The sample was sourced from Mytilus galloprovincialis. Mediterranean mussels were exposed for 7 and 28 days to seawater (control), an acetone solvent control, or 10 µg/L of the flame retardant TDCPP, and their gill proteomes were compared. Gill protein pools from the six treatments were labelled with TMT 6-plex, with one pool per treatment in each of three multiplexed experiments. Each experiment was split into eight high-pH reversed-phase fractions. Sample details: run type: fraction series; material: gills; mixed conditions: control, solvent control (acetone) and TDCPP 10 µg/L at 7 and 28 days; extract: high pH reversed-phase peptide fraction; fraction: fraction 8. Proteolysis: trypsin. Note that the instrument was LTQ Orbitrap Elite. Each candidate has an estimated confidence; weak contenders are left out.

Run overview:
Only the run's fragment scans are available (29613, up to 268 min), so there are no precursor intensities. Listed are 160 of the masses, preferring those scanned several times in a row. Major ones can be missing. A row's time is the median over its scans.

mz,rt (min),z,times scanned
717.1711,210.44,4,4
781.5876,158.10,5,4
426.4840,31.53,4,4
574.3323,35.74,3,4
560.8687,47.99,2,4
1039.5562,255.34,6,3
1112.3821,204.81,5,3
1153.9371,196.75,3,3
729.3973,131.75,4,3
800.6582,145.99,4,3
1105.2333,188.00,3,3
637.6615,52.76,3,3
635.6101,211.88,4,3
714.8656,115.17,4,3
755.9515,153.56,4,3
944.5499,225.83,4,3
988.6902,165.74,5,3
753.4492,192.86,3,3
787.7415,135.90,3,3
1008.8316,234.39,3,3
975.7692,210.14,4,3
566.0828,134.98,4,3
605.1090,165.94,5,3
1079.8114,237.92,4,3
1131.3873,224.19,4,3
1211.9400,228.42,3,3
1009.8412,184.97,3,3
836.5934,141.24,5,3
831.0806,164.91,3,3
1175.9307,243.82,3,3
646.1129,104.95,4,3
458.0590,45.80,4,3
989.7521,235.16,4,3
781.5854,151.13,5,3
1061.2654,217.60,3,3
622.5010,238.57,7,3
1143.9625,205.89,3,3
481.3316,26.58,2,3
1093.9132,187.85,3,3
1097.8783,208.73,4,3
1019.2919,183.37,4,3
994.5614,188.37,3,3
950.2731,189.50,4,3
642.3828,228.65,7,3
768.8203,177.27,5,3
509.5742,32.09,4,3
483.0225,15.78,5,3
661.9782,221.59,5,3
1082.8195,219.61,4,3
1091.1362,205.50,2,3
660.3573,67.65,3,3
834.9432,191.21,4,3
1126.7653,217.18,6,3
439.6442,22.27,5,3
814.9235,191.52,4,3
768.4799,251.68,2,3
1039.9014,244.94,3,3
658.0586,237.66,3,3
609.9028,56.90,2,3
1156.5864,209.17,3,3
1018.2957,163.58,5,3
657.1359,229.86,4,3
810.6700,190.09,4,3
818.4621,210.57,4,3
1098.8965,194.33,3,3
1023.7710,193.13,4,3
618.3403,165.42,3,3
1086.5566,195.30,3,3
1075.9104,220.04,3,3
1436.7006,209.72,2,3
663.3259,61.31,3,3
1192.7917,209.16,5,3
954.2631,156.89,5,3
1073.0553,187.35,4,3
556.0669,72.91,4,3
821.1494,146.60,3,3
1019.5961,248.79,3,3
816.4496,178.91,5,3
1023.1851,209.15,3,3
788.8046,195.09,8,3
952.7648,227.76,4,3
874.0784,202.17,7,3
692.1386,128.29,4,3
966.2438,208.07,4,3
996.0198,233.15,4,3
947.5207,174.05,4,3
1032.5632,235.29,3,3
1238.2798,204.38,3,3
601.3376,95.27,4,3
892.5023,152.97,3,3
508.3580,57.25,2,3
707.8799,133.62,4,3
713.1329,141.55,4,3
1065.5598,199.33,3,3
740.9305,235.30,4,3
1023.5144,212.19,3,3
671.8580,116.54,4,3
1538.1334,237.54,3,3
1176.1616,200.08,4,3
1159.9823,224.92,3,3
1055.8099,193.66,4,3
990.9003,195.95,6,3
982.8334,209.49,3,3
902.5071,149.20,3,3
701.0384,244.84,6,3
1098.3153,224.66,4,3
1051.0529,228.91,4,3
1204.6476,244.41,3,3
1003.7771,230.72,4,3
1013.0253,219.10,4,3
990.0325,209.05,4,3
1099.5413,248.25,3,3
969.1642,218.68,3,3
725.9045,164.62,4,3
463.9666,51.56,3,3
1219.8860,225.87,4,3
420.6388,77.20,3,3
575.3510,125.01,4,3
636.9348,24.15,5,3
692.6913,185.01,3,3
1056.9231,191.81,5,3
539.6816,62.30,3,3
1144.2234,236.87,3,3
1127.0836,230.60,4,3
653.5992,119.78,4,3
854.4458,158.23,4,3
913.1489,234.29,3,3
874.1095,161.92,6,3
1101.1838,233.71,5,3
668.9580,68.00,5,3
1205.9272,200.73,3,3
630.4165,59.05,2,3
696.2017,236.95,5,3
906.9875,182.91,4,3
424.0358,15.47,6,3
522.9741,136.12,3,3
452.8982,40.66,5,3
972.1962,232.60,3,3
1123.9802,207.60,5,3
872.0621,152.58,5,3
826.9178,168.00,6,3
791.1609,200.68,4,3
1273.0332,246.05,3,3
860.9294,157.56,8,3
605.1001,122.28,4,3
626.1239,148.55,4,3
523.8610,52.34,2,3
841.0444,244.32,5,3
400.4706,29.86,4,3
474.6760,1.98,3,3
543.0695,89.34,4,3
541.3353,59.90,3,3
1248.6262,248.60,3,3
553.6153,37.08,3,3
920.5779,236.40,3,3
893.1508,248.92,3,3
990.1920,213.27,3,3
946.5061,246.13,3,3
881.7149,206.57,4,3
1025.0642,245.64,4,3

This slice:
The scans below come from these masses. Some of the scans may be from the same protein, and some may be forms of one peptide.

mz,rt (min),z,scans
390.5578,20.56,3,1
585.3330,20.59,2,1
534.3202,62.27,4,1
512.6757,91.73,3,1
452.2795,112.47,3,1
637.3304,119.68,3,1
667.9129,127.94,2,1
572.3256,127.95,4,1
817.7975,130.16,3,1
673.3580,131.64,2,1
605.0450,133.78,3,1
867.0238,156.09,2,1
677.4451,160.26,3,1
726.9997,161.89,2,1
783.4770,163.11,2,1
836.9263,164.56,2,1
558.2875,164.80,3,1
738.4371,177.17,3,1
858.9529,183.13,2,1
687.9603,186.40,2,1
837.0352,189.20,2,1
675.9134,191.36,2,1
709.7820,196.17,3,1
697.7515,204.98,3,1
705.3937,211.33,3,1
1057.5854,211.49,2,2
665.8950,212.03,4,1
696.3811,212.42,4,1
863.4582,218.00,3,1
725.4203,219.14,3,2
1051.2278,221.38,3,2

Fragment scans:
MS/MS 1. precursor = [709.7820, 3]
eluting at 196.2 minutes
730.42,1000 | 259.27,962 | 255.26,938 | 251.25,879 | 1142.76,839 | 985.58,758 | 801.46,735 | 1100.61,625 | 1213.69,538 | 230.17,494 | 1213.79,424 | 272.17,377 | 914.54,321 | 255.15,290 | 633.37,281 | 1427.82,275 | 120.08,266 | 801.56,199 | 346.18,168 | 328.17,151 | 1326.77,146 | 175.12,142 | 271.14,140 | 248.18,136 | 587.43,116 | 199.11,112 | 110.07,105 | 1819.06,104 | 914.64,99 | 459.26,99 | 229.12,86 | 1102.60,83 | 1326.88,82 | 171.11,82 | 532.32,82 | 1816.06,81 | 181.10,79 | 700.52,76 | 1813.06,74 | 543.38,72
Peptide: (tmt)-K(tmt)LTILDALAPTFIPR - 0.99
Assigned peaks:
| m/z | ion |
|---|---|
| 120.08 | immonium F |
| 171.11 | internal PT-CO |
| 175.12 | y(1) |
| 181.10 | internal PT-H2O |
| 199.11 | internal PT |
| 229.12 | internal LD |
| 230.17 | whole tag |
| 255.15 | y(2)-NH3 |
| 272.17 | y(2) |
| 328.17 | internal PTF-H2O |
| 346.18 | internal PTF |
| 459.26 | internal PTFI |
| 532.32 | y(4) |
| 587.43 | b(1) |
| 633.37 | y(5) |
| 700.52 | b(2) |
| 730.42 | y(6) |
| 801.46 | y(7) |
| 801.56 | b(3) |
| 914.54 | y(8) |
| 914.64 | b(4) |
| 985.58 | y(9) |
| 1100.61 | y(10) |
| 1142.76 | b(6) |
| 1213.69 | y(11) |
| 1213.79 | b(7) |
| 1326.77 | y(12) |
| 1326.88 | b(8) |
| 1427.82 | y(13) |

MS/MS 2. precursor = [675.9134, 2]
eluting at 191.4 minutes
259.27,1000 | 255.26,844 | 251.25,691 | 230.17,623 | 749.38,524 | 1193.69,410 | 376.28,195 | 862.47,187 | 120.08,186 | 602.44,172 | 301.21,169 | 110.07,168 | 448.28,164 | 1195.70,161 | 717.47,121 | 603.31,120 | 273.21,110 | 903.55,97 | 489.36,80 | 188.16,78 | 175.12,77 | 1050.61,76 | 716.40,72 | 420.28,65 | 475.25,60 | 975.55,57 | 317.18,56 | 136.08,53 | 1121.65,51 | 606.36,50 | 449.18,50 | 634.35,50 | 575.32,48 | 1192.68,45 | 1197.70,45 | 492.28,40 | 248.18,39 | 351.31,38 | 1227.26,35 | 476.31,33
Peptide: (tmt)-AFWDLLK(tmt) - 0.99
Assigned peaks:
| m/z | ion |
|---|---|
| 120.08 | immonium F |
| 230.17 | whole tag |
| 273.21 | a(1) |
| 301.21 | b(1) |
| 376.28 | y(1) |
| 420.28 | a(2) |
| 448.28 | b(2) |
| 449.18 | internal FWD |
| 489.36 | y(2) |
| 602.44 | y(3) |
| 606.36 | a(3) |
| 634.35 | b(3) |
| 717.47 | y(4) |
| 749.38 | b(4) |
| 862.47 | b(5) |
| 903.55 | y(5) |
| 975.55 | b(6) |
| 1050.61 | y(6) |

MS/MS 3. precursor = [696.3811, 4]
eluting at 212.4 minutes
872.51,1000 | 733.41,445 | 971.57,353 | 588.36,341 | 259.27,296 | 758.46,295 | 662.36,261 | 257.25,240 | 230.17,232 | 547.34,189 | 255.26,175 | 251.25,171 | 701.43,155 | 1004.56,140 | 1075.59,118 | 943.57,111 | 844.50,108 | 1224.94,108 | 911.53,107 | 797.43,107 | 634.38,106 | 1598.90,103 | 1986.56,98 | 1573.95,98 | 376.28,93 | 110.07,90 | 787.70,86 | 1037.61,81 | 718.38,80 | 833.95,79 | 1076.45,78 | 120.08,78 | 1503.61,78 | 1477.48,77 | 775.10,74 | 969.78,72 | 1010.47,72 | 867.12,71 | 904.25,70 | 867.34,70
Peptide: (tmt)-YVAAYLLASLGGNANPSASDLEK(tmt) - 0.60
Assigned peaks:
| m/z | ion |
|---|---|
| 230.17 | whole tag |
| 376.28 | y(1) |
| 634.38 | b(4) |
| 797.43 | b(5) |
| 1075.59 | y(8) |

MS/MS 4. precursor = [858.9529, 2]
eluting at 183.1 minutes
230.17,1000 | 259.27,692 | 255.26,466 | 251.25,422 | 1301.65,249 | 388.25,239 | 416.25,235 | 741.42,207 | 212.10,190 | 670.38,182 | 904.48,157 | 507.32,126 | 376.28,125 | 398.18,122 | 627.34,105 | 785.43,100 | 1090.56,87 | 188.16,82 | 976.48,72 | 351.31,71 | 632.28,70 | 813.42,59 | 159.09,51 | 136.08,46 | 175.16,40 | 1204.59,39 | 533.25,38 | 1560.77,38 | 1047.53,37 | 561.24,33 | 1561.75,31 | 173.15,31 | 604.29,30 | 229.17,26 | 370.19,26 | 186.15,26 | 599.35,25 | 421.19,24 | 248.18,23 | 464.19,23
Peptide: (tmt)-WPNWYAYMK(tmt) - 0.99
Assigned peaks:
| m/z | ion |
|---|---|
| 136.08 | immonium Y |
| 159.09 | immonium W |
| 230.17 | whole tag |
| 376.28 | y(1) |
| 388.25 | a(1) |
| 398.18 | internal PNW |
| 416.25 | b(1) |
| 421.19 | internal WYA |
| 464.19 | internal NWY |
| 507.32 | y(2) |
| 561.24 | internal PNWY |
| 599.35 | a(3) |
| 627.34 | b(3) |
| 632.28 | internal PNWYA |
| 670.38 | y(3) |
| 741.42 | y(4) |
| 785.43 | a(4) |
| 813.42 | b(4) |
| 904.48 | y(5) |
| 976.48 | b(5) |
| 1047.53 | b(6) |
| 1090.56 | y(6) |
| 1301.65 | y(8) |

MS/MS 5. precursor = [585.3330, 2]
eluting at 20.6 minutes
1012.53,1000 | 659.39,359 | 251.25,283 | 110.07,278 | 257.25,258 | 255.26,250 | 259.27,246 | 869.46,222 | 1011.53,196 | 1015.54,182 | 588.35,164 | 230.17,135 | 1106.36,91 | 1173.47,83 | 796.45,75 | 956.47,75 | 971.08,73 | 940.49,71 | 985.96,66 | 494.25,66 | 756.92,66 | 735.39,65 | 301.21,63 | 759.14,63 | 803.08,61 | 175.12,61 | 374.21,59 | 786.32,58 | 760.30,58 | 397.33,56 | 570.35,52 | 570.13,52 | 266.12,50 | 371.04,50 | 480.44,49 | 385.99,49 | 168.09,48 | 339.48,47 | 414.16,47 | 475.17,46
Peptide: (tmt)-ALSSAHQAR - 0.98
Assigned peaks:
| m/z | ion |
|---|---|
| 110.07 | immonium H |
| 175.12 | y(1) |
| 230.17 | whole tag |
| 301.21 | b(1) |
| 374.21 | y(3) |
| 494.25 | y(4)-NH3 |
| 570.35 | b(4)-H2O |
| 588.35 | b(4) |
| 659.39 | b(5) |
| 796.45 | b(6) |
| 869.46 | y(8) |

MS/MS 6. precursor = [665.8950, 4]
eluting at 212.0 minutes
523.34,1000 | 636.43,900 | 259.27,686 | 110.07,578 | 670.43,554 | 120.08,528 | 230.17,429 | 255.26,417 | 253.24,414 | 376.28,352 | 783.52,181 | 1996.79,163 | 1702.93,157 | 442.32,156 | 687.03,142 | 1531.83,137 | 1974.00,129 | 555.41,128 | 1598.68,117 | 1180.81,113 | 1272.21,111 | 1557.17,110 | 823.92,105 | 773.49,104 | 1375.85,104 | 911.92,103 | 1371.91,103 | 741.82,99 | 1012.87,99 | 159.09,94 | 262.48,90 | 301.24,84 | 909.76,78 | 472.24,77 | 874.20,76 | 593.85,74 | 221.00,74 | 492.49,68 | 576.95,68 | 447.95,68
Peptide: (tmt)-VLLDILTERPYPTFHLFK(tmt) - 0.90
Assigned peaks:
| m/z | ion |
|---|---|
| 110.07 | immonium H |
| 120.08 | immonium F |
| 230.17 | whole tag |
| 301.24 | a(1) |
| 376.28 | y(1) |
| 442.32 | b(2) |
| 523.34 | y(2) |
| 555.41 | b(3) |
| 636.43 | y(3) |
| 670.43 | b(4) |
| 773.49 | y(4) |
| 783.52 | b(5) |

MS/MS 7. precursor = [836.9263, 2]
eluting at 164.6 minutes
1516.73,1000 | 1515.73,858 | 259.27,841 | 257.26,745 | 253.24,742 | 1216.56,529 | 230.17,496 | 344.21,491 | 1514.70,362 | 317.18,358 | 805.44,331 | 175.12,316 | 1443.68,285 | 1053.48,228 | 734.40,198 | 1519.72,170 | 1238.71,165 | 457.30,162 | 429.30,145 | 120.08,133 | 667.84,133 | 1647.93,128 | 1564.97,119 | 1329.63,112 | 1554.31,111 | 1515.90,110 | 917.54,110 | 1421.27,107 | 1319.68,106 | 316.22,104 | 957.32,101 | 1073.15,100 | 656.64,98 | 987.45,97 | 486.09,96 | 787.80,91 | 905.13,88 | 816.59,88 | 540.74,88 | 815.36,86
Peptide: (tmt)-NIYGGAMTQWFR - 0.99
Assigned peaks:
| m/z | ion |
|---|---|
| 120.08 | immonium F |
| 175.12 | y(1) |
| 230.17 | whole tag |
| 316.22 | a(1) |
| 344.21 | b(1) |
| 429.30 | a(2) |
| 457.30 | b(2) |
| 734.40 | b(5) |
| 805.44 | b(6) |
| 1053.48 | y(9) |
| 1216.56 | y(10) |
| 1329.63 | y(11) |

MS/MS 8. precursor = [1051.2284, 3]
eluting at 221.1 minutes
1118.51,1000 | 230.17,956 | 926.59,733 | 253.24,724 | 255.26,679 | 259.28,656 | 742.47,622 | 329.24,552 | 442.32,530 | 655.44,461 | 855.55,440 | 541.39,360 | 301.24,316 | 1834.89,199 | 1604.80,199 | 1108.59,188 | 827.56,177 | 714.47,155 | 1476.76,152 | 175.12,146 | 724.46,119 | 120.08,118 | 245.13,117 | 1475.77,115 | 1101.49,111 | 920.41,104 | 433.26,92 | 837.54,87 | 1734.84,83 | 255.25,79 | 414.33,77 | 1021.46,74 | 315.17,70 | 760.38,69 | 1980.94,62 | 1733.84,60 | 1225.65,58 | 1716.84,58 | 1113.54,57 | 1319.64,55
Peptide: (tmt)-VLVNSLAPFFTEEK(tmt)PTC(cam)GFFFSR - 0.99
Assigned peaks:
| m/z | ion |
|---|---|
| 120.08 | immonium F |
| 175.12 | y(1) |
| 230.17 | whole tag |
| 245.13 | internal PF |
| 301.24 | a(1) |
| 315.17 | internal NSL |
| 329.24 | b(1) |
| 414.33 | a(2) |
| 442.32 | b(2) |
| 541.39 | b(3) |
| 655.44 | b(4) |
| 714.47 | a(5) |
| 724.46 | b(5)-H2O |
| 742.47 | b(5) |
| 760.38 | y(6) |
| 827.56 | a(6) |
| 837.54 | b(6)-H2O |
| 855.55 | b(6) |
| 920.41 | y(7) |
| 926.59 | b(7) |
| 1021.46 | y(8) |
| 1101.49 | y(9)-NH3 |
| 1113.54 | y(16)++ |
| 1118.51 | y(9) |
| 1475.77 | y(10) |
| 1476.76 | y(10) 13C |
| 1604.80 | y(11) |
| 1716.84 | y(12)-NH3 |
| 1733.84 | y(12) |
| 1734.84 | y(12) 13C |
| 1834.89 | y(13) |

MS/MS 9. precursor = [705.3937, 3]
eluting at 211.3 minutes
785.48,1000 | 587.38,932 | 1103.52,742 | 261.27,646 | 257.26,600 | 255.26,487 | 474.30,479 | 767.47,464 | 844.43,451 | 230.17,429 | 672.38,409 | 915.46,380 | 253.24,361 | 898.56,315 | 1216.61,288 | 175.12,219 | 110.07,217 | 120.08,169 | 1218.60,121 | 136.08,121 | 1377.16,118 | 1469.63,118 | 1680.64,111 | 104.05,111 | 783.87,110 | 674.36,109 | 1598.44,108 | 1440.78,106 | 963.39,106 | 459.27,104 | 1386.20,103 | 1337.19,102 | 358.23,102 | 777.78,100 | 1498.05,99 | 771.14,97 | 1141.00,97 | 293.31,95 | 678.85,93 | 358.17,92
Peptide: (tmt)-LMLPTILGMAGDNVANVR - 0.99
Assigned peaks:
| m/z | ion |
|---|---|
| 104.05 | immonium M |
| 175.12 | y(1) |
| 230.17 | whole tag |
| 459.27 | y(4) |
| 474.30 | b(2) |
| 587.38 | b(3) |
| 672.38 | y(6) |
| 767.47 | b(5)-H2O |
| 785.48 | b(5) |
| 844.43 | y(8) |
| 898.56 | b(6) |
| 915.46 | y(9) |
| 1103.52 | y(11) |
| 1216.61 | y(12) |

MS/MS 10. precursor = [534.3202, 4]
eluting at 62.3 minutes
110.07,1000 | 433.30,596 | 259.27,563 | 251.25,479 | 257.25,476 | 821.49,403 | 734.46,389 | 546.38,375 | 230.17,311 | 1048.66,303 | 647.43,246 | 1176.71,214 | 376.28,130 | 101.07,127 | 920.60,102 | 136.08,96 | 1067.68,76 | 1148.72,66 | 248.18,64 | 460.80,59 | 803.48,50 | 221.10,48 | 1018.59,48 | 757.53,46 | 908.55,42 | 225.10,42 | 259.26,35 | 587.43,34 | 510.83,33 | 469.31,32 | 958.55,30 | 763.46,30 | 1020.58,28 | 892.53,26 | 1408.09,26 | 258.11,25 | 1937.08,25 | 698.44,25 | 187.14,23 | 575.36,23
Peptide: (tmt)-K(tmt)VAYQQHSSTLGK(tmt) - 0.99
Assigned peaks:
| m/z | ion |
|---|---|
| 101.07 | immonium Q |
| 110.07 | immonium H |
| 136.08 | immonium Y |
| 225.10 | internal HS |
| 230.17 | whole tag |
| 376.28 | y(1) |
| 433.30 | y(2) |
| 460.80 | b(4)++ |
| 546.38 | y(3) |
| 587.43 | b(1) |
| 647.43 | y(4) |
| 734.46 | y(5) |
| 757.53 | b(3) |
| 803.48 | y(6)-H2O |
| 821.49 | y(6) |
| 920.60 | b(4) |
| 958.55 | y(7) |
| 1048.66 | b(5) |
| 1148.72 | a(6) |
| 1176.71 | b(6) |

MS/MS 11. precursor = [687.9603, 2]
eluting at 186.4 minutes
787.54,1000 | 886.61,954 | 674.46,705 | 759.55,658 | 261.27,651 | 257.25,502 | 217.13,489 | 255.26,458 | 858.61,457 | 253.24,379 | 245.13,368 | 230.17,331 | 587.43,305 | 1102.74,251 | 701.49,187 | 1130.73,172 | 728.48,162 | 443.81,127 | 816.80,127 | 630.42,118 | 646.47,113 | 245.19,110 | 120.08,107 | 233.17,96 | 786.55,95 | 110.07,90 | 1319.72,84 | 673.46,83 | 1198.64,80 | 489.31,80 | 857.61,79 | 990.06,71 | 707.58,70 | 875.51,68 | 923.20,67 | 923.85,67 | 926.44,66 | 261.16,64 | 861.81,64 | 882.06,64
Peptide: (tmt)-K(tmt)SIVPFLL - 0.95
Assigned peaks:
| m/z | ion |
|---|---|
| 120.08 | immonium F |
| 217.13 | internal PF-CO |
| 230.17 | whole tag |
| 233.17 | internal FL-CO |
| 245.13 | internal PF |
| 245.19 | y(2) |
| 261.16 | internal FL |
| 443.81 | b(4)++ |
| 489.31 | y(4) |
| 587.43 | b(1) |
| 646.47 | a(2) |
| 674.46 | b(2) |
| 759.55 | a(3) |
| 787.54 | b(3) |
| 858.61 | a(4) |
| 886.61 | b(4) |
| 1102.74 | a(6) |
| 1130.73 | b(6) |

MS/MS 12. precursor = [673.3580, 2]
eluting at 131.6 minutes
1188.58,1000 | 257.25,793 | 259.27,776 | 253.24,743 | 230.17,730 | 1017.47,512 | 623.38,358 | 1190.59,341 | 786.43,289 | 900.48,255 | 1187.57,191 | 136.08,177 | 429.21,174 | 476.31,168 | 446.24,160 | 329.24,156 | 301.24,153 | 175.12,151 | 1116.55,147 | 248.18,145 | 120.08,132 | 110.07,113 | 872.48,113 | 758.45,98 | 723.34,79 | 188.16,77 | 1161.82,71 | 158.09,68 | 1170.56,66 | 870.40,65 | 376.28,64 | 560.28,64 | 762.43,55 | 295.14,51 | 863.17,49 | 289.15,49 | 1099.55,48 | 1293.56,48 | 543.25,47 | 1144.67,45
Peptide: (tmt)-VFFYNPSSR - 0.99
Assigned peaks:
| m/z | ion |
|---|---|
| 120.08 | immonium F |
| 136.08 | immonium Y |
| 158.09 | y(1)-NH3 |
| 175.12 | y(1) |
| 230.17 | whole tag |
| 301.24 | a(1) |
| 329.24 | b(1) |
| 429.21 | y(4)-NH3 |
| 446.24 | y(4) |
| 476.31 | b(2) |
| 543.25 | y(5)-NH3 |
| 560.28 | y(5) |
| 623.38 | b(3) |
| 723.34 | y(6) |
| 758.45 | a(4) |
| 786.43 | b(4) |
| 870.40 | y(7) |
| 872.48 | a(5) |
| 900.48 | b(5) |
| 1017.47 | y(8) |

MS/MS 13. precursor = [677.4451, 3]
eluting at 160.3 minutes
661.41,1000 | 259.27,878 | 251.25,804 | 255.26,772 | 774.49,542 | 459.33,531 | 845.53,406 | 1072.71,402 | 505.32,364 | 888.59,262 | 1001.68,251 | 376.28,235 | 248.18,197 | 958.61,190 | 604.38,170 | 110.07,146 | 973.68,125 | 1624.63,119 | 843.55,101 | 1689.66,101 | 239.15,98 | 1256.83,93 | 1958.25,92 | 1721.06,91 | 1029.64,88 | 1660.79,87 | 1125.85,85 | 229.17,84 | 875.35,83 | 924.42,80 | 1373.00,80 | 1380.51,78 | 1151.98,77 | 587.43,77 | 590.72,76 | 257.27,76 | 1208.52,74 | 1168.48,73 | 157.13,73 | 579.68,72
Peptide: (tmt)-K(tmt)LSTIALALGVEK(tmt) - 0.99
Assigned peaks:
| m/z | ion |
|---|---|
| 376.28 | y(1) |
| 505.32 | y(2) |
| 587.43 | b(1) |
| 604.38 | y(3) |
| 661.41 | y(4) |
| 774.49 | y(5) |
| 845.53 | y(6) |
| 888.59 | b(4) |
| 958.61 | y(7) |
| 973.68 | a(5) |
| 1001.68 | b(5) |
| 1029.64 | y(8) |
| 1072.71 | b(6) |
| 1256.83 | b(8) |

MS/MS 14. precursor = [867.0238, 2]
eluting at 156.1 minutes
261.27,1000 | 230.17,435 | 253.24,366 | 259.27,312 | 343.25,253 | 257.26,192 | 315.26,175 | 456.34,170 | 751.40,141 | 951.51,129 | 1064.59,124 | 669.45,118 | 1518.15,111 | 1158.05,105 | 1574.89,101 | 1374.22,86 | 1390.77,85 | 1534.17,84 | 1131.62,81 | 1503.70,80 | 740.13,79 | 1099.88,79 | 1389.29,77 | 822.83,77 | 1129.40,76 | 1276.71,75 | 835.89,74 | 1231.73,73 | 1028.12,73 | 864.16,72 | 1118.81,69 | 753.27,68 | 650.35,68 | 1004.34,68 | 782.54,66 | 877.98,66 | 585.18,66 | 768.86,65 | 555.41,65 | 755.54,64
Peptide: (tmt)-ILVLGGVTTNC(cam)K(tmt) - 0.99
Assigned peaks:
| m/z | ion |
|---|---|
| 230.17 | whole tag |
| 315.26 | a(1) |
| 343.25 | b(1) |
| 456.34 | b(2) |
| 555.41 | b(3) |
| 650.35 | y(3) |
| 751.40 | y(4) |
| 782.54 | b(6) |
| 951.51 | y(6) |

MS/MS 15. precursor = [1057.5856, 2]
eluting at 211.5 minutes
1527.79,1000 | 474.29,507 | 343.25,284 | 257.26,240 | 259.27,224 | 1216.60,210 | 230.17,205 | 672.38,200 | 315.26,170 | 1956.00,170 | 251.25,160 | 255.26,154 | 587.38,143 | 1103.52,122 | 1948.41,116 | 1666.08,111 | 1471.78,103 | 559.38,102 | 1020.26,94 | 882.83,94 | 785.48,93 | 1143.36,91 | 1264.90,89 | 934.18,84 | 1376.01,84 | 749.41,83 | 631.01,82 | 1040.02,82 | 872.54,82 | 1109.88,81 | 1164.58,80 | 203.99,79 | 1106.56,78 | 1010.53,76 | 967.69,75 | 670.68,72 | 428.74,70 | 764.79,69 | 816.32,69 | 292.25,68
The same neutral mass as scan 9, at another charge and at about the same time. Shared peaks include scan 9's b(2), b(3), b(5), y(6), y(11) and y(12).
Peptide: (tmt)-LMLPTILGMAGDNVANVR - 0.90
Assigned peaks:
| m/z | ion |
|---|---|
| 230.17 | whole tag |
| 315.26 | a(1) |
| 343.25 | b(1) |
| 474.29 | b(2) |
| 559.38 | a(3) |
| 587.38 | b(3) |
| 672.38 | y(6) |
| 785.48 | b(5) |
| 1103.52 | y(11) |
| 1216.60 | y(12) |
| 1527.79 | y(15) |

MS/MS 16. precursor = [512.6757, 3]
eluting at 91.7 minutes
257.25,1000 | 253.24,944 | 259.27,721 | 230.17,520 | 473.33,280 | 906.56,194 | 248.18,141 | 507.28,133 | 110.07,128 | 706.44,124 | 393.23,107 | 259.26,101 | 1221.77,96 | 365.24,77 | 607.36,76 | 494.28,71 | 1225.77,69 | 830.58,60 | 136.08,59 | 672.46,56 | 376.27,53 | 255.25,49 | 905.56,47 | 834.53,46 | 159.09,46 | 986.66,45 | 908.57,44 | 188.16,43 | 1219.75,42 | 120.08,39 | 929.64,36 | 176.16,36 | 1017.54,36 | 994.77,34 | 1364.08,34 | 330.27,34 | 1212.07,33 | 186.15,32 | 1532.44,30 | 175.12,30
Peptide: (tmt)-YTLVK(tmt)PK(tmt) - 0.99
Assigned peaks:
| m/z | ion |
|---|---|
| 136.08 | immonium Y |
| 230.17 | whole tag |
| 365.24 | a(1) |
| 376.27 | y(1) |
| 393.23 | b(1) |
| 473.33 | y(2) |
| 494.28 | b(2) |
| 607.36 | b(3) |
| 706.44 | b(4) |
| 830.58 | y(3) |
| 929.64 | y(4) |

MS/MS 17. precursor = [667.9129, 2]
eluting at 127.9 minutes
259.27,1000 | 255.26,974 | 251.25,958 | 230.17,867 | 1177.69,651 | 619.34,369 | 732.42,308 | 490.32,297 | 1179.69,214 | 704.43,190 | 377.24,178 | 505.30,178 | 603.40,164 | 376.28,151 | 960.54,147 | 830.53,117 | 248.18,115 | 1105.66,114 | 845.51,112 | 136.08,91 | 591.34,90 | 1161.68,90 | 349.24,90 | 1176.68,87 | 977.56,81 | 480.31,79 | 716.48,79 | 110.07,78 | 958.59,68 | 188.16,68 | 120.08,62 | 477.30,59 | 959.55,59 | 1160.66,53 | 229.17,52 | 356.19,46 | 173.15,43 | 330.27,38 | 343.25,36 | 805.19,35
Peptide: (tmt)-FQNLINK(tmt) - 0.99
Assigned peaks:
| m/z | ion |
|---|---|
| 120.08 | immonium F |
| 230.17 | whole tag |
| 349.24 | a(1) |
| 356.19 | internal QNL |
| 376.28 | y(1) |
| 377.24 | b(1) |
| 477.30 | a(2) |
| 490.32 | y(2) |
| 505.30 | b(2) |
| 591.34 | a(3) |
| 603.40 | y(3) |
| 619.34 | b(3) |
| 704.43 | a(4) |
| 716.48 | y(4) |
| 732.42 | b(4) |
| 830.53 | y(5) |
| 845.51 | b(5) |
| 958.59 | y(6) |
| 959.55 | b(6) |

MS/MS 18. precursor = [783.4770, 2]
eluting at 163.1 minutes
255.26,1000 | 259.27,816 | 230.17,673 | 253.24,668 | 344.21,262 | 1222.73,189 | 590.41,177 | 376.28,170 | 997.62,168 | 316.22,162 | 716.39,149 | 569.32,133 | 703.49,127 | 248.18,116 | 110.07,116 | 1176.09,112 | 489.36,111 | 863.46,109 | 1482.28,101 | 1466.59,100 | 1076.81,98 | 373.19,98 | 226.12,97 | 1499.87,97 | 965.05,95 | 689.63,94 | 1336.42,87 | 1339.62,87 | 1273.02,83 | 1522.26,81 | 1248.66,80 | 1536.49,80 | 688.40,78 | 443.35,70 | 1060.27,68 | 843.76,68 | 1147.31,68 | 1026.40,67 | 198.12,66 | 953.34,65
Peptide: (tmt)-NPQFFITLK(tmt) - 0.99
Assigned peaks:
| m/z | ion |
|---|---|
| 230.17 | whole tag |
| 316.22 | a(1) |
| 344.21 | b(1) |
| 373.19 | internal PQF |
| 376.28 | y(1) |
| 489.36 | y(2) |
| 569.32 | b(3) |
| 590.41 | y(3) |
| 688.40 | a(4) |
| 703.49 | y(4) |
| 716.39 | b(4) |
| 863.46 | b(5) |
| 997.62 | y(6) |
| 1222.73 | y(8) |

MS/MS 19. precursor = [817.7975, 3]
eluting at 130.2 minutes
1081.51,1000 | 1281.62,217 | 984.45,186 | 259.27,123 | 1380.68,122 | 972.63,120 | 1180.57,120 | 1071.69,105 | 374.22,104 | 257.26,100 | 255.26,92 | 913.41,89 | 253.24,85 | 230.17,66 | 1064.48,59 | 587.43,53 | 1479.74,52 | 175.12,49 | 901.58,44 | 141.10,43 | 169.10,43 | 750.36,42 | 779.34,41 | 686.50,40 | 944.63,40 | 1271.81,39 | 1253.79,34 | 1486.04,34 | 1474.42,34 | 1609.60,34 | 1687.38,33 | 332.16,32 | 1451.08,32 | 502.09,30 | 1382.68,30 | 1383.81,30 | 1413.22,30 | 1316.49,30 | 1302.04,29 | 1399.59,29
Peptide: (tmt)-K(tmt)VTNAVVTVPAYFNDAQR - 0.99
Assigned peaks:
| m/z | ion |
|---|---|
| 141.10 | internal PA-CO |
| 169.10 | internal PA |
| 175.12 | y(1) |
| 230.17 | whole tag |
| 332.16 | internal PAY |
| 374.22 | y(3) |
| 587.43 | b(1) |
| 686.50 | b(2) |
| 750.36 | y(6) |
| 901.58 | b(4) |
| 913.41 | y(7) |
| 944.63 | a(5) |
| 972.63 | b(5) |
| 984.45 | y(8) |
| 1064.48 | y(9)-NH3 |
| 1071.69 | b(6) |
| 1081.51 | y(9) |
| 1180.57 | y(10) |
| 1253.79 | b(8)-H2O |
| 1271.81 | b(8) |
| 1281.62 | y(11) |
| 1380.68 | y(12) |
| 1479.74 | y(13) |

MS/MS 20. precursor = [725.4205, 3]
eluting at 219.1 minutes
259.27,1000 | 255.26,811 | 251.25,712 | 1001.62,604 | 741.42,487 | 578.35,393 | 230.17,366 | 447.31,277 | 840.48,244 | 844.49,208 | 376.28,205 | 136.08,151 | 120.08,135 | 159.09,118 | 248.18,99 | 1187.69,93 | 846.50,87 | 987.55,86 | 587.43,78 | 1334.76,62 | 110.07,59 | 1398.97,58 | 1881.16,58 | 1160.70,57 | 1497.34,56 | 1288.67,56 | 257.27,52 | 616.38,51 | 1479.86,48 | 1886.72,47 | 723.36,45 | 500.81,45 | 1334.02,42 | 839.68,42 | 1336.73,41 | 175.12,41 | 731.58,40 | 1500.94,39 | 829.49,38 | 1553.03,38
Peptide: (tmt)-K(tmt)WLDWFVYMAK(tmt) - 0.99
Assigned peaks:
| m/z | ion |
|---|---|
| 120.08 | immonium F |
| 136.08 | immonium Y |
| 159.09 | immonium W |
| 230.17 | whole tag |
| 376.28 | y(1) |
| 447.31 | y(2) |
| 578.35 | y(3) |
| 587.43 | b(1) |
| 741.42 | y(4) |
| 840.48 | y(5) |
| 987.55 | y(6) |
| 1001.62 | b(4) |
| 1187.69 | b(5) |
| 1288.67 | y(8) |
| 1334.76 | b(6) |

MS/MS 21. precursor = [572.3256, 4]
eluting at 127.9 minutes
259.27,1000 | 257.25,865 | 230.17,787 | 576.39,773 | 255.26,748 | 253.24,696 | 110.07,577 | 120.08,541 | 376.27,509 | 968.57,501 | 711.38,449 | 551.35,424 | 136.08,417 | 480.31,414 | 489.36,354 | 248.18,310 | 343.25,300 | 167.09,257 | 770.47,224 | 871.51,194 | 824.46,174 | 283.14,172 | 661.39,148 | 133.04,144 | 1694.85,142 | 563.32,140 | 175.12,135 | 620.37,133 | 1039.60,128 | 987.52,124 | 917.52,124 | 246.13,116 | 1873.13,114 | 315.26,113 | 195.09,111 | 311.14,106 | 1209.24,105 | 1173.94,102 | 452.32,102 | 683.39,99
Peptide: (tmt)-IHAC(cam)LYFIAPTGHSLK(tmt) - 0.99
Assigned peaks:
| m/z | ion |
|---|---|
| 110.07 | immonium H |
| 120.08 | immonium F |
| 133.04 | immonium C(cam) |
| 136.08 | immonium Y |
| 167.09 | internal GH-CO |
| 195.09 | internal GH |
| 230.17 | whole tag |
| 283.14 | internal YF-CO |
| 311.14 | internal YF |
| 315.26 | a(1) |
| 343.25 | b(1) |
| 376.27 | y(1) |
| 452.32 | a(2) |
| 480.31 | b(2) |
| 489.36 | y(2) |
| 551.35 | b(3) |
| 576.39 | y(3) |
| 683.39 | a(4) |
| 711.38 | b(4) |
| 770.47 | y(5) |
| 824.46 | b(5) |
| 871.51 | y(6) |
| 968.57 | y(7) |
| 987.52 | b(6) |
| 1039.60 | y(8) |

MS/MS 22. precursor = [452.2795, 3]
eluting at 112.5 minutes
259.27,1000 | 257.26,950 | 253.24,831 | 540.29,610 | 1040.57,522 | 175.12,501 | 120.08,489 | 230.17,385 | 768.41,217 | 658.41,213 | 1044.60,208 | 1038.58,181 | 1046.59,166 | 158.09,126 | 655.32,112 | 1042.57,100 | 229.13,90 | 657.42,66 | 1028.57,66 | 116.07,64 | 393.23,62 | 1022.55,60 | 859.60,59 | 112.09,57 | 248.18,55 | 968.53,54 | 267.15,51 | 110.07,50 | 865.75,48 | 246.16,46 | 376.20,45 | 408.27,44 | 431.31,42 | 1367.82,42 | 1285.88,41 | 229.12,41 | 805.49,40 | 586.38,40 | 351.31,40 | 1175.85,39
Peptide: (tmt)-K(tmt)IDFFAR - 0.99
Assigned peaks:
| m/z | ion |
|---|---|
| 112.09 | immonium R-NH3 |
| 120.08 | immonium F |
| 158.09 | y(1)-NH3 |
| 175.12 | y(1) |
| 229.13 | y(2)-NH3 |
| 230.17 | whole tag |
| 246.16 | y(2) |
| 376.20 | y(3)-NH3 |
| 393.23 | y(3) |
| 408.27 | b(3)++ |
| 540.29 | y(4) |
| 655.32 | y(5) |
| 768.41 | y(6) |

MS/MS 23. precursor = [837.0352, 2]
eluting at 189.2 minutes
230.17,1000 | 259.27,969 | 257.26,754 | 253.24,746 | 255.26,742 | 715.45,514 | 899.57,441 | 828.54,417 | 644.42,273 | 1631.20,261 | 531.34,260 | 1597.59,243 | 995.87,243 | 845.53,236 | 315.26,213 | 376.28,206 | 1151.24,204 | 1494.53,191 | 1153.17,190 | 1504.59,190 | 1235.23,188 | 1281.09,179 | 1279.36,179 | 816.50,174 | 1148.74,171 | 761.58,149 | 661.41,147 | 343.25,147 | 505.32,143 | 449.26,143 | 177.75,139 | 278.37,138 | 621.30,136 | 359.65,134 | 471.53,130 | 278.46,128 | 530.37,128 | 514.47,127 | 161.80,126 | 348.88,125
Against scan 13, the neutral mass is about 357.26 Da lighter. The peaks in common include scan 13's y(1), y(2), y(4) and y(6). Moved by the same mass: that scan's b(4) to 531.34 (b(3) here), b(5) to 644.42 (b(4) here), b(6) to 715.45 (b(5) here), b(8) to 899.57 (b(7) here).
Peptide: (tmt)-LSTIALALGVEK(tmt) - 0.99
Assigned peaks:
| m/z | ion |
|---|---|
| 230.17 | whole tag |
| 315.26 | a(1) |
| 343.25 | b(1) |
| 376.28 | y(1) |
| 505.32 | y(2) |
| 531.34 | b(3) |
| 644.42 | b(4) |
| 661.41 | y(4) |
| 715.45 | b(5) |
| 828.54 | b(6) |
| 845.53 | y(6) |
| 899.57 | b(7) |

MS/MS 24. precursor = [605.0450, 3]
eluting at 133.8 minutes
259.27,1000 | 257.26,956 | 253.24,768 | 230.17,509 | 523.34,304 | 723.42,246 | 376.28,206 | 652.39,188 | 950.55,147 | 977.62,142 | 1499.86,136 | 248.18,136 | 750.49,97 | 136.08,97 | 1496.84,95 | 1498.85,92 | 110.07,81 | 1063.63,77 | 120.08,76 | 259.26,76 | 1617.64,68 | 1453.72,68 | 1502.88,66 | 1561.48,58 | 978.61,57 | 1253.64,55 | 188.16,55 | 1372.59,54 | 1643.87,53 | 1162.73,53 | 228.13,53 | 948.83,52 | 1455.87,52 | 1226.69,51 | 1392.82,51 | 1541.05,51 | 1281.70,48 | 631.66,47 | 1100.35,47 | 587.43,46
Peptide: (tmt)-K(tmt)YINLAEFK(tmt) - 0.99
Assigned peaks:
| m/z | ion |
|---|---|
| 120.08 | immonium F |
| 136.08 | immonium Y |
| 230.17 | whole tag |
| 376.28 | y(1) |
| 523.34 | y(2) |
| 587.43 | b(1) |
| 652.39 | y(3) |
| 723.42 | y(4) |
| 750.49 | b(2) |
| 950.55 | y(6) |
| 977.62 | b(4) |
| 1063.63 | y(7) |
| 1226.69 | y(8) |

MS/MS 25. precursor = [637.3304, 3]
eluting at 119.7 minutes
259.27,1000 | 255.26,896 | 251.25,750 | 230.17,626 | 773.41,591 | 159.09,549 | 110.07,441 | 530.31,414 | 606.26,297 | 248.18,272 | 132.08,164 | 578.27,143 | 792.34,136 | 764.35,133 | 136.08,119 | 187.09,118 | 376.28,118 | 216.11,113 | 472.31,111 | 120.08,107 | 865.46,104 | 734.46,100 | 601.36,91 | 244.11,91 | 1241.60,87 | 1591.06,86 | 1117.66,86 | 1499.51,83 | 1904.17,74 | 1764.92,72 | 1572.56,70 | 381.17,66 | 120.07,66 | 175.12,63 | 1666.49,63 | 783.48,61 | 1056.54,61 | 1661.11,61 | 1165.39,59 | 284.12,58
Peptide: GWK(tmt)GDPGEQGHWIIT - 0.75
Assigned peaks:
| m/z | ion |
|---|---|
| 110.07 | immonium H |
| 120.07 | y(1) |
| 159.09 | immonium W |
| 216.11 | a(2) |
| 230.17 | whole tag |
| 244.11 | b(2) |
| 284.12 | internal PGE |
| 381.17 | internal GHW |
| 530.31 | internal K(tmt)GD |
| 601.36 | b(3) |
| 606.26 | internal PGEQGH |
| 773.41 | b(5) |
| 1056.54 | b(8) |
| 1241.60 | b(10) |

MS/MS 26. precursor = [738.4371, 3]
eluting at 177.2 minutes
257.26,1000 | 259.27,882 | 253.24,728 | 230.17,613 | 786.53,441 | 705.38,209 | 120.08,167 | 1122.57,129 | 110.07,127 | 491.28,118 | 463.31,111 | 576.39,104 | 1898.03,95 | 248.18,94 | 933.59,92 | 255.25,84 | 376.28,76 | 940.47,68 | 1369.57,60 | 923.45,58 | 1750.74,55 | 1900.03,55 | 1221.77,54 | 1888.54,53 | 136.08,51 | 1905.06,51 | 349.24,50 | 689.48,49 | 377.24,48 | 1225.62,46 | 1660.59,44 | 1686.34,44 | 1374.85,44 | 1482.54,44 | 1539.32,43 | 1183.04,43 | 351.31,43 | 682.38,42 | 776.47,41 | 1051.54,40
Peptide: (tmt)-FNVDMSK(tmt)FPLISK(tmt) - 0.99
Assigned peaks:
| m/z | ion |
|---|---|
| 120.08 | immonium F |
| 230.17 | whole tag |
| 349.24 | a(1) |
| 376.28 | y(1) |
| 377.24 | b(1) |
| 463.31 | y(2) |
| 491.28 | b(2) |
| 576.39 | y(3) |
| 689.48 | y(4) |
| 705.38 | b(4) |
| 786.53 | y(5) |
| 923.45 | b(6) |
| 933.59 | y(6) |

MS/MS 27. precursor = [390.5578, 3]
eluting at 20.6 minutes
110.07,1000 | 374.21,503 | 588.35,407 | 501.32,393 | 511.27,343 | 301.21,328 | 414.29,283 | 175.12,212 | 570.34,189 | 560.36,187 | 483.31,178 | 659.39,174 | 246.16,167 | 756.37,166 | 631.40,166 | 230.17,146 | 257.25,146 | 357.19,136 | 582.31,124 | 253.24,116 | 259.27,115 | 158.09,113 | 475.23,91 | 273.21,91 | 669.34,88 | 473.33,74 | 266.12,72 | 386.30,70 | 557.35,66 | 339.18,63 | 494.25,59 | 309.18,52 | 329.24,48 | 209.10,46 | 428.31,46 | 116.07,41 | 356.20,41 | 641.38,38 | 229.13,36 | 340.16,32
The same neutral mass as scan 5, at another charge and at about the same time. Recurring here: that scan's b(1), b(4), b(5), y(1) and y(3).
Peptide: (tmt)-ALSSAHQAR - 0.99
Assigned peaks:
| m/z | ion |
|---|---|
| 110.07 | immonium H |
| 158.09 | y(1)-NH3 |
| 175.12 | y(1) |
| 209.10 | internal AH |
| 229.13 | y(2)-NH3 |
| 230.17 | whole tag |
| 246.16 | y(2) |
| 266.12 | internal HQ |
| 273.21 | a(1) |
| 301.21 | b(1) |
| 356.20 | y(3)-H2O |
| 357.19 | y(3)-NH3 |
| 374.21 | y(3) |
| 386.30 | a(2) |
| 414.29 | b(2) |
| 473.33 | a(3) |
| 483.31 | b(3)-H2O |
| 494.25 | y(4)-NH3 |
| 501.32 | b(3) |
| 511.27 | y(4) |
| 560.36 | a(4) |
| 570.34 | b(4)-H2O |
| 582.31 | y(5) |
| 588.35 | b(4) |
| 631.40 | a(5) |
| 641.38 | b(5)-H2O |
| 659.39 | b(5) |
| 669.34 | y(6) |
| 756.37 | y(7) |

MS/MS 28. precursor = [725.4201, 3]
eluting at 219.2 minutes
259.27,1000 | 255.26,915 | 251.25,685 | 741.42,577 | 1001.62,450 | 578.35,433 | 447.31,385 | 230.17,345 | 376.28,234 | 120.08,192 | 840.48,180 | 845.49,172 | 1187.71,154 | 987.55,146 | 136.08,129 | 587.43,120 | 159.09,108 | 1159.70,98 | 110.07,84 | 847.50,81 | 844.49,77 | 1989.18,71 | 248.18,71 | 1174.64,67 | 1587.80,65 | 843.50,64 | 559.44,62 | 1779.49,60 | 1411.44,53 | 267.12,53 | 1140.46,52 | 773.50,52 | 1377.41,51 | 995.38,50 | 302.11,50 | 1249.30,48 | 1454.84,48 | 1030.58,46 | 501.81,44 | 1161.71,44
Same precursor as scan 20 and at about the same time. The peaks in common include that scan's b(1), b(4), y(1), y(2), y(3), y(4), y(5) and y(6).
Peptide: (tmt)-K(tmt)WLDWFVYMAK(tmt) - 0.99
Assigned peaks:
| m/z | ion |
|---|---|
| 120.08 | immonium F |
| 136.08 | immonium Y |
| 159.09 | immonium W |
| 230.17 | whole tag |
| 302.11 | internal DW |
| 376.28 | y(1) |
| 447.31 | y(2) |
| 559.44 | a(1) |
| 578.35 | y(3) |
| 587.43 | b(1) |
| 741.42 | y(4) |
| 773.50 | b(2) |
| 840.48 | y(5) |
| 987.55 | y(6) |
| 1001.62 | b(4) |

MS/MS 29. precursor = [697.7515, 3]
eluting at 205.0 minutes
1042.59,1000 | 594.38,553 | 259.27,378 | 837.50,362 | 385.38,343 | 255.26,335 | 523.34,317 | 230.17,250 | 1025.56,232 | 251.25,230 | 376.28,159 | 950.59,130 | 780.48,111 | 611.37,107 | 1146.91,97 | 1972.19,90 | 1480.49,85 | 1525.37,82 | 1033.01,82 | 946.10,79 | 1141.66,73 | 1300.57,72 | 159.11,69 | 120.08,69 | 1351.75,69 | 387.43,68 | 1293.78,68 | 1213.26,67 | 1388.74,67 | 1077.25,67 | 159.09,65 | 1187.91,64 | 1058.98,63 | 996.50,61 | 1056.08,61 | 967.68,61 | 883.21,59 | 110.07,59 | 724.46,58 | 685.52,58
Peptide: (tmt)-RLELWDVLGSVAFK(tmt) - 0.99
Assigned peaks:
| m/z | ion |
|---|---|
| 120.08 | immonium F |
| 159.09 | immonium W |
| 230.17 | whole tag |
| 376.28 | y(1) |
| 523.34 | y(2) |
| 594.38 | y(3) |
| 611.37 | b(3)-NH3 |
| 724.46 | b(4)-NH3 |
| 780.48 | y(5) |
| 837.50 | y(6) |
| 950.59 | y(7) |
| 1025.56 | b(6)-NH3 |
| 1042.59 | b(6) |
| 1141.66 | b(7) |

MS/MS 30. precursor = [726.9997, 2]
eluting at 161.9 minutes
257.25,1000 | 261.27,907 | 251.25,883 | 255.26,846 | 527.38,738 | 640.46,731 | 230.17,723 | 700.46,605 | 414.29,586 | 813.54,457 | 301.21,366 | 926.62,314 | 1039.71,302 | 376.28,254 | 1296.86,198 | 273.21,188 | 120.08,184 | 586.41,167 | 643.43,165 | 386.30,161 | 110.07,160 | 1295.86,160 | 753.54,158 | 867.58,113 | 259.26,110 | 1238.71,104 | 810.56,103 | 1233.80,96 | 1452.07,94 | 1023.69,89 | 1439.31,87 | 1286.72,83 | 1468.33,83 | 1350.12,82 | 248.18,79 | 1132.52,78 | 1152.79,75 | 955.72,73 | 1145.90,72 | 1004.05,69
Peptide: (tmt)-AIILIGGPIK(tmt) - 0.99
Assigned peaks:
| m/z | ion |
|---|---|
| 230.17 | whole tag |
| 273.21 | a(1) |
| 301.21 | b(1) |
| 376.28 | y(1) |
| 386.30 | a(2) |
| 414.29 | b(2) |
| 527.38 | b(3) |
| 586.41 | y(3) |
| 640.46 | b(4) |
| 643.43 | y(4) |
| 700.46 | y(5) |
| 753.54 | b(5) |
| 810.56 | b(6) |
| 813.54 | y(6) |
| 926.62 | y(7) |
| 1039.71 | y(8) |
| 1152.79 | y(9) |

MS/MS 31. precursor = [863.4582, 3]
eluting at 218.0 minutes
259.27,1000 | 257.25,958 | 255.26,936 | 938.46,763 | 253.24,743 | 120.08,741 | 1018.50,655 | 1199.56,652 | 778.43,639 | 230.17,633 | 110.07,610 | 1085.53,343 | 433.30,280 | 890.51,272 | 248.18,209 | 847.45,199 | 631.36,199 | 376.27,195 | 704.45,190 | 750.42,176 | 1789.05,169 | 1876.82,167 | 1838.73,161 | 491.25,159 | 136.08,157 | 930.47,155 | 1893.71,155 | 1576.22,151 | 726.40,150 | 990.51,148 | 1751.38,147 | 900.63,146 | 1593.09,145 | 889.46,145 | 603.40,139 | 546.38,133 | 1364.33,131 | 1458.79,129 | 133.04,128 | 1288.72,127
Peptide: (tmt)-SISGGFC(cam)FNILC(cam)LGETGIGK(tmt) - 0.99
Assigned peaks:
| m/z | ion |
|---|---|
| 120.08 | immonium F |
| 133.04 | immonium C(cam) |
| 230.17 | whole tag |
| 376.27 | y(1) |
| 433.30 | y(2) |
| 546.38 | y(3) |
| 603.40 | y(4) |
| 631.36 | b(5) |
| 704.45 | y(5) |
| 778.43 | b(6) |
| 890.51 | y(7) |
| 938.46 | b(7) |
| 1085.53 | b(8) |
| 1199.56 | b(9) |

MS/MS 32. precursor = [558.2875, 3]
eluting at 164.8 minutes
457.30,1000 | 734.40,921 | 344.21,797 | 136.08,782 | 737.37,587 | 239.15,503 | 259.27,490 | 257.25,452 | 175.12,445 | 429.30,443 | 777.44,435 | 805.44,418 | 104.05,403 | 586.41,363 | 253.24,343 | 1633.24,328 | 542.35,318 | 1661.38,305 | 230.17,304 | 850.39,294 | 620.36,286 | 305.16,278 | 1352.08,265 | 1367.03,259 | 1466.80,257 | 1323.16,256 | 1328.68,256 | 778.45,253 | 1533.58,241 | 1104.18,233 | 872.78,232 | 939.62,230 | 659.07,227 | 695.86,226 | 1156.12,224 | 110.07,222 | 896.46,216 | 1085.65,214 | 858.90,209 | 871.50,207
Same neutral mass as scan 7, in a different charge state and at about the same time. Shared peaks include scan 7's b(1), b(2), b(5), b(6) and y(1).
Peptide: (tmt)-NIYGGAMTQWFR - 0.99
Assigned peaks:
| m/z | ion |
|---|---|
| 104.05 | immonium M |
| 136.08 | immonium Y |
| 175.12 | y(1) |
| 230.17 | whole tag |
| 305.16 | y(2)-NH3 |
| 344.21 | b(1) |
| 429.30 | a(2) |
| 457.30 | b(2) |
| 620.36 | b(3) |
| 734.40 | b(5) |
| 737.37 | y(5) |
| 805.44 | b(6) |

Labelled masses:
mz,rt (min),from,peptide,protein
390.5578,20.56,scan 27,(tmt)-ALSSAHQAR,Endoplasmic reticulum chaperone BIP (A0A8B6DZ82)
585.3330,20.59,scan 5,(tmt)-ALSSAHQAR,Endoplasmic reticulum chaperone BIP (A0A8B6DZ82)
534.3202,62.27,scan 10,(tmt)-K(tmt)VAYQQHSSTLGK(tmt),Septin (A0A8B6BFN0)
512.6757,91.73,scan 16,(tmt)-YTLVK(tmt)PK(tmt),apelB
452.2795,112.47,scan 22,(tmt)-K(tmt)IDFFAR,Eukaryotic translation initiation factor 3 subunit A (A0A8B6EYI6)
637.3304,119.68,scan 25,GWK(tmt)GDPGEQGHWIIT (uncertain),"Uncharacterized protein (A0A8B6GEI5), if the peptide is right"
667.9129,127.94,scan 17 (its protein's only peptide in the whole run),(tmt)-FQNLINK(tmt),Mitochondrial import inner membrane translocase subunit (A0A8B6G0I9) (rests on one peptide)
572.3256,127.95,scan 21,(tmt)-IHAC(cam)LYFIAPTGHSLK(tmt),Septin (A0A8B6BFN0)
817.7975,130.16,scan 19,(tmt)-K(tmt)VTNAVVTVPAYFNDAQR,Endoplasmic reticulum chaperone BIP (A0A8B6DZ82)
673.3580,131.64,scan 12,(tmt)-VFFYNPSSR,Transcription elongation regulator 1 (A0A8B6FQY8)
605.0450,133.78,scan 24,(tmt)-K(tmt)YINLAEFK(tmt),Eukaryotic translation initiation factor 3 subunit A (A0A8B6EYI6)
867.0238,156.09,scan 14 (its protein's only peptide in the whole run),(tmt)-ILVLGGVTTNC(cam)K(tmt),Ankyrin repeat protein (A0A8B6ERH3) (rests on one peptide)
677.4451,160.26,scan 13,(tmt)-K(tmt)LSTIALALGVEK(tmt),Serine/threonine-protein phosphatase 2A regulatory subunit A (A0A8B6HB25)
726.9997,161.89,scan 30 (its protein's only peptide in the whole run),(tmt)-AIILIGGPIK(tmt),Mannose-1-phosphate guanylyltransferase (A0A8B6DB59) (rests on one peptide)
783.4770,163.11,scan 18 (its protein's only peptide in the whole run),(tmt)-NPQFFITLK(tmt),Uncharacterized protein (A0A8B6E2R8) (rests on one peptide)
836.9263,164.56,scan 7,(tmt)-NIYGGAMTQWFR,"Collagen, type II, alpha (A0A8B6FD83)"
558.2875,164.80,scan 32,(tmt)-NIYGGAMTQWFR,"Collagen, type II, alpha (A0A8B6FD83)"
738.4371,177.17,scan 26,(tmt)-FNVDMSK(tmt)FPLISK(tmt),Maleylacetoacetate isomerase (A0A8B6HT34)
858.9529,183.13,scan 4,(tmt)-WPNWYAYMK(tmt),Uncharacterized protein (A0A8B6GEI5)
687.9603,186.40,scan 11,(tmt)-K(tmt)SIVPFLL,very-long-chain enoyl-CoA reductase (A0A8B6GZ97)
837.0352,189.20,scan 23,(tmt)-LSTIALALGVEK(tmt),Serine/threonine-protein phosphatase 2A regulatory subunit A (A0A8B6HB25)
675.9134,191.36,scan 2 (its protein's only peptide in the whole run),(tmt)-AFWDLLK(tmt),Formin-binding protein 1 (A0A8B6GB63) (rests on one peptide)
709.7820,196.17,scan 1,(tmt)-K(tmt)LTILDALAPTFIPR,VWFA domain-containing protein (A0A8B6BZC7)
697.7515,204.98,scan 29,(tmt)-RLELWDVLGSVAFK(tmt),VWFA domain-containing protein (A0A8B6BZC7)
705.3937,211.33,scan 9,(tmt)-LMLPTILGMAGDNVANVR,Serine/threonine-protein phosphatase 2A regulatory subunit A (A0A8B6HB25)
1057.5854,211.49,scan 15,(tmt)-LMLPTILGMAGDNVANVR,Serine/threonine-protein phosphatase 2A regulatory subunit A (A0A8B6HB25)
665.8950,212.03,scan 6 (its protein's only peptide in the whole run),(tmt)-VLLDILTERPYPTFHLFK(tmt),CARD domain-containing protein (A0A8B6BRD8) (rests on one peptide)
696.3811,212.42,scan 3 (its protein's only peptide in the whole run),(tmt)-YVAAYLLASLGGNANPSASDLEK(tmt) (uncertain),"Large ribosomal subunit protein P2 (B6ZCB1), if the peptide is right (rests on one peptide)"
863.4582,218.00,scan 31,(tmt)-SISGGFC(cam)FNILC(cam)LGETGIGK(tmt),Septin (A0A8B6BFN0)
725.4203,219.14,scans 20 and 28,(tmt)-K(tmt)WLDWFVYMAK(tmt),Uncharacterized protein (A0A8B6GEI5)
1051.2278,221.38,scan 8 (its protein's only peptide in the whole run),(tmt)-VLVNSLAPFFTEEK(tmt)PTC(cam)GFFFSR,Uncharacterized protein (A0A8B6CM42) (rests on one peptide)

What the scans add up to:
- Scans 1 and 29: 2 peptides of VWFA domain-containing protein (MGAL_10B018349, A0A8B6BZC7). These scans cover residues 438-451 and 945-959 of its 1205 residues.
- Scans 4, 20 and 28: 2 peptides of Uncharacterized protein (MGAL_10B026612, A0A8B6GEI5). These scans cover residues 327-335 and 417-427 of its 449 residues. Scan 25 may belong here too.
- Scans 5, 19 and 27: 2 peptides of Endoplasmic reticulum chaperone BIP (MGAL_10B043700, A0A8B6DZ82). These scans cover residues 214-231 and 348-356 of its 712 residues.
- Scans 9, 13, 15 and 23: 3 peptides of Serine/threonine-protein phosphatase 2A regulatory subunit A (MGAL_10B028679, A0A8B6HB25). These scans cover residues 35-47 and 521-538 of its 590 residues.
- Scans 10, 21 and 31: 3 peptides of Septin (MGAL_10B044968, A0A8B6BFN0). These scans cover residues 45-64, 157-172 and 405-417 of its 421 residues.
- Scans 22 and 24: 2 peptides of Eukaryotic translation initiation factor 3 subunit A (MGAL_10B047468, A0A8B6EYI6). These scans cover residues 92-100 and 690-696 of its 921 residues.